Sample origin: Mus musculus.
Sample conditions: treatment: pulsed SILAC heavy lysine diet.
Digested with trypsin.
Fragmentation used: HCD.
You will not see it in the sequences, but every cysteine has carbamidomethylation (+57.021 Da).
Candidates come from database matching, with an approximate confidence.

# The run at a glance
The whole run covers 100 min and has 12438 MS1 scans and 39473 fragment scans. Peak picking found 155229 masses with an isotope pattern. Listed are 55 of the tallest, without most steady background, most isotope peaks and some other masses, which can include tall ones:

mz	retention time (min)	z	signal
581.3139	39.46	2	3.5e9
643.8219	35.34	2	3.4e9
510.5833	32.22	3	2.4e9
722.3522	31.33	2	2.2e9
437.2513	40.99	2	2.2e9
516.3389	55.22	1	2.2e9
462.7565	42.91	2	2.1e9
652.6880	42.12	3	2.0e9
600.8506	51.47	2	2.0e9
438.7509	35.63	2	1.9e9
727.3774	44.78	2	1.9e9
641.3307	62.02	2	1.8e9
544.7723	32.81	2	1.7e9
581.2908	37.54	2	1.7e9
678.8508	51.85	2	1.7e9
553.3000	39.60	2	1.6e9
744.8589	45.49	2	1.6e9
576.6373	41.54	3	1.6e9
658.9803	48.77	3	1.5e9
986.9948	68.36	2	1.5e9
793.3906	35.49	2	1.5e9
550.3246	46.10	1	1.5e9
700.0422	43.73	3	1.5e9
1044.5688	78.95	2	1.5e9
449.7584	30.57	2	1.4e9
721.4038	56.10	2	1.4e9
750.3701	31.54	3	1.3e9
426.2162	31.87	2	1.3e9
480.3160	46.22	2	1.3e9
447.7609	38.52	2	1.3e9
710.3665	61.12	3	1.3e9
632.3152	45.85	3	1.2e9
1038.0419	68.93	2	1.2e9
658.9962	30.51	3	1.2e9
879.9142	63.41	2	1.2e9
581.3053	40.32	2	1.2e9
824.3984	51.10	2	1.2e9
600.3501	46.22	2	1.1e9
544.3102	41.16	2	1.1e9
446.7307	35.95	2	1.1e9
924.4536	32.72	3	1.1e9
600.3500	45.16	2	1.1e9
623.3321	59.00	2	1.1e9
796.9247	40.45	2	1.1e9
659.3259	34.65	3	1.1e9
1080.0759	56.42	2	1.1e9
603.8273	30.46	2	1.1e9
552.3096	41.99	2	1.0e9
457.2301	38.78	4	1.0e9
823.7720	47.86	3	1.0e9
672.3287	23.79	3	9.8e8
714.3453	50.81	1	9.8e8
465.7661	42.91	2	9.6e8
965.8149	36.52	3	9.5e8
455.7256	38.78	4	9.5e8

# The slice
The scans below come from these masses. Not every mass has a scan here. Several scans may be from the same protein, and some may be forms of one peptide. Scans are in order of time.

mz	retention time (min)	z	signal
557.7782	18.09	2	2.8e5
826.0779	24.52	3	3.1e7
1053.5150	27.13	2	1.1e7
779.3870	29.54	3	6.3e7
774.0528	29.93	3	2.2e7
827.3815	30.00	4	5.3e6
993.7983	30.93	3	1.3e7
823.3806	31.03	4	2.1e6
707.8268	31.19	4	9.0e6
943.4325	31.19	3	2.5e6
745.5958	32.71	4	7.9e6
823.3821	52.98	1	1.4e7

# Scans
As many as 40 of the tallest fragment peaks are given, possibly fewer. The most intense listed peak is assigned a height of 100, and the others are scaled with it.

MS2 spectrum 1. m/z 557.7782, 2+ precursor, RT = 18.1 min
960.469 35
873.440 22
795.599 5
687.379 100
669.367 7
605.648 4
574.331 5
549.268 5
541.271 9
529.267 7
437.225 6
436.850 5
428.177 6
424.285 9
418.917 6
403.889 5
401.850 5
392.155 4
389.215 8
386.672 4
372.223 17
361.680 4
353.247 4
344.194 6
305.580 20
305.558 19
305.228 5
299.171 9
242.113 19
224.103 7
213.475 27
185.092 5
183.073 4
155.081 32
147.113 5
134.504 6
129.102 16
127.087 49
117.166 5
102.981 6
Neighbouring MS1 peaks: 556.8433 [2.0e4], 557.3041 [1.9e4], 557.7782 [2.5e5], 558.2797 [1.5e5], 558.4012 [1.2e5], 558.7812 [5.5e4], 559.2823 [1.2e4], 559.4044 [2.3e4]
First choice: GPSGEP[+15.9949]GKNGAK [90%]
Peak identities:
127.087: a2+
129.102: y1-H2O+
147.113: y1+
155.081: b2+
185.092: internal-PS
224.103: b3-H2O+
242.113: b3+
299.171: internal-P[+15.9949]GK
344.194: y7++
389.215: y4+
428.177: b5+
437.225: y9++
529.267: y11++
541.271: internal-P[+15.9949]GKNGA
549.268: p-NH3++
574.331: y6+
687.379: y7+
873.440: y9+
960.469: y10+

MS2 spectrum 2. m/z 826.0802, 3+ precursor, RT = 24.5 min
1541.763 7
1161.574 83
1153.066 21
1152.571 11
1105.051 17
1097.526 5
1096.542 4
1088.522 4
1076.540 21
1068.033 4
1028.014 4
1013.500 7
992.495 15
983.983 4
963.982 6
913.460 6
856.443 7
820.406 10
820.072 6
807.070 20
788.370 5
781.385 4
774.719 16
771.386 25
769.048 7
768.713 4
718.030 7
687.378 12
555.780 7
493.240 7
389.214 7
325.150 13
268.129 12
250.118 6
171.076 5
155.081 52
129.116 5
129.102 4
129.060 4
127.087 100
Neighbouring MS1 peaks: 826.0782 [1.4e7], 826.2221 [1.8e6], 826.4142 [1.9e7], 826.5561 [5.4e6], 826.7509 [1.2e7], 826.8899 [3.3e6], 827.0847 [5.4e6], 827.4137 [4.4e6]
First choice: GPP[+15.9949]GPAGTNGIP[+15.9949]GTRGPSGEP[+15.9949]GKNGAK [40%]; anything else [60%]
Peak identities:
127.087: a2+
129.102: y1-H2O+
155.081: b2+
171.076: internal-P[+15.9949]G
250.118: b3-H2O+
268.129: b3+
325.150: b4+
389.214: y4+
493.240: b6+
687.378: y7+
771.386: y16++
774.719: y25+++
807.070: y26+++
820.072: p-H2O+++
820.406: p-NH3+++
856.443: y18++
913.460: y19++
963.982: y20++
983.983: y21-NH3++
992.495: y21++
1028.014: y22++
1068.033: y23-NH3++
1076.540: y23++
1096.542: y12-H2O+
1097.526: y12-NH3+
1105.051: y24++
1152.571: y25-H2O++
1153.066: y25-NH3++
1161.574: y25++
1541.763: y16+

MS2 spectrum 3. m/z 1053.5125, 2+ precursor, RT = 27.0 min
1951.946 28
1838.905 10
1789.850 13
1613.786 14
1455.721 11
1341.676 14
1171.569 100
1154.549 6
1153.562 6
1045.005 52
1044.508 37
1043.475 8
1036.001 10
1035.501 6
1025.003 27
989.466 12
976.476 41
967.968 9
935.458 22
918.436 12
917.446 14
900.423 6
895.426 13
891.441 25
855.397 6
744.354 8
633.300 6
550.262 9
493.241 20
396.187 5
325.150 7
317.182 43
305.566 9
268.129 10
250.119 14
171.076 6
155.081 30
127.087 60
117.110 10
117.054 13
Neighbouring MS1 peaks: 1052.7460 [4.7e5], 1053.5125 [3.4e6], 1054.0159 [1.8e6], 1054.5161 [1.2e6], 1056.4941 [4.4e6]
First choice: GPP[+15.9949]GPAGTNGIP[+15.9949]GTRGPSGEP[+15.9949]GK [75%]; anything else [25%]
Peak identities:
127.087: a2+
155.081: b2+
171.076: internal-P[+15.9949]G
250.119: b3-H2O+
268.129: b3+
317.182: y3+
325.150: b4+
396.187: internal-P[+15.9949]GPAG
493.241: b6+
550.262: b7+
633.300: b8-H2O+
744.354: y8+
891.441: y19++
895.426: b20++
917.446: b11-H2O+
918.436: b11-NH3+
935.458: b11+
967.968: y21-NH3++
976.476: y21++
1025.003: y22++
1044.508: p-H2O++
1045.005: p-NH3++
1153.562: y12-H2O+
1154.549: y12-NH3+
1171.569: y12+
1341.676: y14+
1455.721: y15+
1613.786: y17+
1789.850: b20+
1838.905: y20+
1951.946: y21+

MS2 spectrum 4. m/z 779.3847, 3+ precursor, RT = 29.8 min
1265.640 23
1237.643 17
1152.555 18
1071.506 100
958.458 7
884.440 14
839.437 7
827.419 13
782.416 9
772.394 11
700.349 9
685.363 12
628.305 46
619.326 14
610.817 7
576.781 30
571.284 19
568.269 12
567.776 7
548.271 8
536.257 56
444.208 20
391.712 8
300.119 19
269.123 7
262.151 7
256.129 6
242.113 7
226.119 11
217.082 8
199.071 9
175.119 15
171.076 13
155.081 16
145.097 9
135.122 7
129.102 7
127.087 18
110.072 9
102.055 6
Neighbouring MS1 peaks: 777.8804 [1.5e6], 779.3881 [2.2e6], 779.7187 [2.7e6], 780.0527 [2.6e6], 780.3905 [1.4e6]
First choice: no confident match

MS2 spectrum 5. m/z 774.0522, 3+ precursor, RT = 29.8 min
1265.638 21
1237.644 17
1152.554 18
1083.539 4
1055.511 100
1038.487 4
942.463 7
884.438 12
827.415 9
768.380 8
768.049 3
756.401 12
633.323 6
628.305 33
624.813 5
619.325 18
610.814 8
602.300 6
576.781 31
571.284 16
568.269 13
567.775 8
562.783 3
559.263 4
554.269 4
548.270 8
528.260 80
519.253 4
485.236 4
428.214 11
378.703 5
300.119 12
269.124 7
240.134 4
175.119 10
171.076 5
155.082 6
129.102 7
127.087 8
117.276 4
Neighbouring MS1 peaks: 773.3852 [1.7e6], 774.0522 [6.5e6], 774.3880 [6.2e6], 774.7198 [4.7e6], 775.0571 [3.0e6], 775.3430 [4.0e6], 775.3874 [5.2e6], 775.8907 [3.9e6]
First choice: GPSGFRGPAGPNGIP[+15.9949]GEKGPP[+15.9949]GER [70%]; anything else [30%]
Peak identities:
127.087: a2+
155.082: b2+
171.076: internal-P[+15.9949]G
175.119: y1+
269.124: internal-GPN
300.119: internal-P[+15.9949]GE
378.703: y7++
428.214: internal-P[+15.9949]GEK
485.236: internal-P[+15.9949]GEKG
519.253: y10-H2O++
528.260: y10++
548.270: b12++
567.775: b13-H2O++
568.269: b13-NH3++
571.284: y5+
576.781: b13++
602.300: b6+
624.813: b14-NH3++
628.305: y6+
633.323: b14++
756.401: y7+
768.049: p-H2O+++
768.380: p-NH3+++
827.415: b9+
884.438: b10+
942.463: y9+
1038.487: y10-NH3+
1055.511: y10+
1083.539: y22++
1152.554: b13+
1237.644: a14+
1265.638: b14+

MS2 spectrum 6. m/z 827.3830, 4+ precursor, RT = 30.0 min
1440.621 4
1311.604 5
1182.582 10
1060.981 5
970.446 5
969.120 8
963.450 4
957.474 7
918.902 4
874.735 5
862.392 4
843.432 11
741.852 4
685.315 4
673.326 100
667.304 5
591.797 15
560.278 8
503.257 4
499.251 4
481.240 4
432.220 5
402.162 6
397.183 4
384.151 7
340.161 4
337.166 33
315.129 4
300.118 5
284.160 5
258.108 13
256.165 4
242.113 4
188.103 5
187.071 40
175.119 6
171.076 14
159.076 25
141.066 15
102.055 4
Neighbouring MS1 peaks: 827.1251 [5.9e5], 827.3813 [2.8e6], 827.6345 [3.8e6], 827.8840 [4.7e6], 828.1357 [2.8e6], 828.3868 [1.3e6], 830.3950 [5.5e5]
First choice: GEAGSP[+15.9949]GIP[+15.9949]GPKGEDGKDGSP[+15.9949]GEPGANGLP[+15.9949]GAAGER [35%]; anything else [65%]
Peak identities:
102.055: Imm-E
159.076: a2+
171.076: internal-P[+15.9949]G
175.119: y1+
187.071: b2+
242.113: internal-P[+15.9949]GA
258.108: b3+
284.160: internal-P[+15.9949]GI
300.118: internal-P[+15.9949]GE
315.129: b4+
337.166: y7++
340.161: internal-PGAN
384.151: b5-H2O+
397.183: internal-PGANG
402.162: b5+
432.220: y4+
503.257: y5+
560.278: y6+
591.797: y13++
667.304: b8-H2O+
673.326: y7+
685.315: b8+
843.432: y9+
874.735: y28+++
957.474: y10+
963.450: y21++
969.120: y31+++
1182.582: y13+

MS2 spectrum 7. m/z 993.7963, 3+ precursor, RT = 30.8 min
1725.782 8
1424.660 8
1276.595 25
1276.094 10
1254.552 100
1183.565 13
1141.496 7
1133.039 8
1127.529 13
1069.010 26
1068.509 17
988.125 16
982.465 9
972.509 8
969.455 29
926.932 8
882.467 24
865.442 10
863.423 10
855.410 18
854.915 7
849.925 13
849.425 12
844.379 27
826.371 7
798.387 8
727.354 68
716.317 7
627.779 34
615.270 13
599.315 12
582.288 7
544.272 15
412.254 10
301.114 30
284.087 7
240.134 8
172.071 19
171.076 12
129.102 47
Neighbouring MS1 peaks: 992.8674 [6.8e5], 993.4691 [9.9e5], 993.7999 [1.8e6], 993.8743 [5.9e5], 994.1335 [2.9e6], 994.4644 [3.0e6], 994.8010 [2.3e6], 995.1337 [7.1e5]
First choice: NGEKGETGAP[+15.9949]GLKGENGLP[+15.9949]GDNGAP[+15.9949]GPMGPR [60%]; NGEKGETGAP[+15.9949]GLKGENGLP[+15.9949]GDNGAPGPM[+15.9949]GPR [5%]; anything else [35%]
Too few site-determining ions to place the modification firmly.
Peak identities (top candidate):
171.076: internal-P[+15.9949]G
172.071: b2+
284.087: b3-NH3+
301.114: b3+
412.254: internal-P[+15.9949]GLK
615.270: b6+
627.779: y13++
716.317: b7+
727.354: y7+
798.387: y8+
826.371: b9-H2O+
844.379: b9+
854.915: b18-NH3++
855.410: y9+
863.423: b18++
926.932: y19++
969.455: y10+
988.125: p-NH3+++
1068.509: y22++
1069.010: y22++ 13C
1127.529: b12+
1141.496: y12+
1254.552: y13+
1276.094: y27++
1276.595: y27++ 13C
1424.660: y15+

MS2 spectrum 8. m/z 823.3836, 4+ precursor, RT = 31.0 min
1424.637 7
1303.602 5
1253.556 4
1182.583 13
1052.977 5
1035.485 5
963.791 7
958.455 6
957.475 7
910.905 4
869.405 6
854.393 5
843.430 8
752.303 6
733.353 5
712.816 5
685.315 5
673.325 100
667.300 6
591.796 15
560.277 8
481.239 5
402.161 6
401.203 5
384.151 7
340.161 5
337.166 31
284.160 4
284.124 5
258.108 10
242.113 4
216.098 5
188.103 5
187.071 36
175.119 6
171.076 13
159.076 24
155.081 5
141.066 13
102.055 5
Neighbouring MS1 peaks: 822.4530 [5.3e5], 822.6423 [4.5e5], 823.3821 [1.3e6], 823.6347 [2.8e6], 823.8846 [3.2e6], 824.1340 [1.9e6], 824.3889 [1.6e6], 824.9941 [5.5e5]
First choice: GEAGSP[+15.9949]GIP[+15.9949]GPKGEDGKDGSPGEPGANGLP[+15.9949]GAAGER [35%]; anything else [65%]
Peak identities:
102.055: Imm-E
155.081: internal-GP
159.076: a2+
171.076: internal-P[+15.9949]G
175.119: y1+
187.071: b2+
216.098: internal-AGS
242.113: internal-GSP
258.108: b3+
284.124: internal-PGE
284.160: internal-P[+15.9949]GI
337.166: y7++
340.161: internal-PGAN
384.151: b5-H2O+
402.161: b5+
560.277: y6+
591.796: y13++
667.300: b8-H2O+
673.325: y7+
685.315: b8+
733.353: y16++
843.430: y9+
869.405: y28+++
957.475: y10+
963.791: y31+++
1035.485: y34+++
1182.583: y13+
1303.602: y28++

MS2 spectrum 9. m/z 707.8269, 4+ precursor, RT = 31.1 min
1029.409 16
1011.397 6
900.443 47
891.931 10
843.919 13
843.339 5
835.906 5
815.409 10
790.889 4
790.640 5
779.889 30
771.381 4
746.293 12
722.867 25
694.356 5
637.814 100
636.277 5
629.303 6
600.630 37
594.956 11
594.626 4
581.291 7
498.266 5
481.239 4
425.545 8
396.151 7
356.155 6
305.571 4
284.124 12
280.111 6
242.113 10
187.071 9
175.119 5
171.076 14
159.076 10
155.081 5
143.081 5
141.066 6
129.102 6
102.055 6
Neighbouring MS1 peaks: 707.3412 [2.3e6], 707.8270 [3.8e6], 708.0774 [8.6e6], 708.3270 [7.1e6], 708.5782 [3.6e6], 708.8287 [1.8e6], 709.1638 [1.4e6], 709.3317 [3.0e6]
First choice: GEDGKDGSPGEP[+15.9949]GANGLP[+15.9949]GAAGERGPSGFR [40%]; anything else [60%]
Peak identities:
102.055: Imm-E
143.081: internal-AA
155.081: internal-PG
159.076: a2+
171.076: internal-P[+15.9949]G
175.119: y1+
187.071: b2+
242.113: internal-GSP
284.124: internal-PGE
356.155: internal-P[+15.9949]GAN
425.545: y13+++
581.291: y12++
600.630: y19+++
629.303: y13-NH3++
637.814: y13++
694.356: y14++
722.867: y15++
746.293: b8+
771.381: y16-NH3++
779.889: y16++
815.409: y17++
843.339: b9+
843.919: y18++
891.931: y19-NH3++
900.443: y19++
1011.397: b11-H2O+
1029.409: b11+

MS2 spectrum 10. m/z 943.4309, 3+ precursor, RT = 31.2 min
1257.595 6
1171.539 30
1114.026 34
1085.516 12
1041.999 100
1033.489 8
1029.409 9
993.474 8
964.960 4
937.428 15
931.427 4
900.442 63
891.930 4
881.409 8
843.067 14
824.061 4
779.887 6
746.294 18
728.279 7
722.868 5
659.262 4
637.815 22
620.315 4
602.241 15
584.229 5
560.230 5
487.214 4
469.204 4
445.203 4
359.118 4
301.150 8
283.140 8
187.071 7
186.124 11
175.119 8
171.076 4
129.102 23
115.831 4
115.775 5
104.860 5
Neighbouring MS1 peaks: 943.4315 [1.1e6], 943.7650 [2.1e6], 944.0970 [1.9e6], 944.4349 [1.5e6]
First choice: GEDGKDGSPGEP[+15.9949]GANGLP[+15.9949]GAAGERGPSGFR [40%]; anything else [60%]
Peak identities:
171.076: internal-P[+15.9949]G
175.119: y1+
186.124: internal-GK
187.071: b2+
301.150: internal-DGK
359.118: b4+
469.204: b5-H2O+
487.214: b5+
584.229: b6-H2O+
602.241: b6+
620.315: y6+
637.815: y13++
659.262: b7+
722.868: y15++
728.279: b8-H2O+
746.294: b8+
779.887: y16++
843.067: y27+++
881.409: y28+++
891.930: y19-NH3++
900.442: y19++
937.428: p-H2O+++
964.960: y20++
993.474: y21++
1029.409: b11+
1033.489: y22-NH3++
1041.999: y22++
1085.516: y23++
1114.026: y24++
1171.539: y25++
1257.595: y13-NH3+

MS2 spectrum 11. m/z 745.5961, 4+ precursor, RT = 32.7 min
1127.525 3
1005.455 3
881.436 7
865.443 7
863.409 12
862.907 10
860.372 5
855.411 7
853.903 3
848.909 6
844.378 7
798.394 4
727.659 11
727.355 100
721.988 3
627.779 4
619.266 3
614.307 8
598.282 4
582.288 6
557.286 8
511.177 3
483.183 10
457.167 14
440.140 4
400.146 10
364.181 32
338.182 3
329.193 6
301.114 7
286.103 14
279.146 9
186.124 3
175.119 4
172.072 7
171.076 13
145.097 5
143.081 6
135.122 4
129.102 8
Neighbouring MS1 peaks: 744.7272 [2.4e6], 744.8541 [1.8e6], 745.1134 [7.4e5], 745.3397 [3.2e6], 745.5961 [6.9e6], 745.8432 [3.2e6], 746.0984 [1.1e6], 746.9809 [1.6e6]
First choice: NGEKGETGAP[+15.9949]GLKGENGLP[+15.9949]GDNGAP[+15.9949]GPMGPR [35%]; anything else [65%]
Peak identities:
143.081: internal-P[+15.9949]G-CO
171.076: internal-P[+15.9949]G
172.072: b2+
175.119: y1+
186.124: internal-KG
279.146: y5++
286.103: internal-P[+15.9949]GD
301.114: b3+
329.193: y3+
364.181: y7++
400.146: internal-P[+15.9949]GDN
457.167: internal-P[+15.9949]GDNG
557.286: y5+
614.307: y6+
619.266: y13-NH3++
627.779: y13++
727.355: y7+
798.394: y8+
844.378: b9+
855.411: y9+
1127.525: b12+

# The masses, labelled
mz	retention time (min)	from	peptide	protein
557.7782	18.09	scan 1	GPSGEP[+15.9949]GKNGAK	Col3a1
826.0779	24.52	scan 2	GPP[+15.9949]GPAGTNGIP[+15.9949]GTRGPSGEP[+15.9949]GKNGAK (only a guess)	Col3a1, if the peptide is right
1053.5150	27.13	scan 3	GPP[+15.9949]GPAGTNGIP[+15.9949]GTRGPSGEP[+15.9949]GK (uncertain)	Col3a1, if the peptide is right
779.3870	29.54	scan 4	not assigned	-
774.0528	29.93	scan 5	GPSGFRGPAGPNGIP[+15.9949]GEKGPP[+15.9949]GER (uncertain)	Col3a1, if the peptide is right
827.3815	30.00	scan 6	GEAGSP[+15.9949]GIP[+15.9949]GPKGEDGKDGSP[+15.9949]GEPGANGLP[+15.9949]GAAGER (only a guess)	Col3a1, if the peptide is right
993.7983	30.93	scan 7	NGEKGETGAP[+15.9949]GLKGENGLP[+15.9949]GDNGAP[+15.9949]GPMGPR (uncertain)	Col3a1, if the peptide is right
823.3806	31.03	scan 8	GEAGSP[+15.9949]GIP[+15.9949]GPKGEDGKDGSPGEPGANGLP[+15.9949]GAAGER (only a guess)	Col3a1, if the peptide is right
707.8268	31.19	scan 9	GEDGKDGSPGEP[+15.9949]GANGLP[+15.9949]GAAGERGPSGFR (only a guess)	Col3a1, if the peptide is right
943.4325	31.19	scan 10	GEDGKDGSPGEP[+15.9949]GANGLP[+15.9949]GAAGERGPSGFR (only a guess)	Col3a1, if the peptide is right
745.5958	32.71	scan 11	NGEKGETGAP[+15.9949]GLKGENGLP[+15.9949]GDNGAP[+15.9949]GPMGPR (only a guess)	Col3a1, if the peptide is right
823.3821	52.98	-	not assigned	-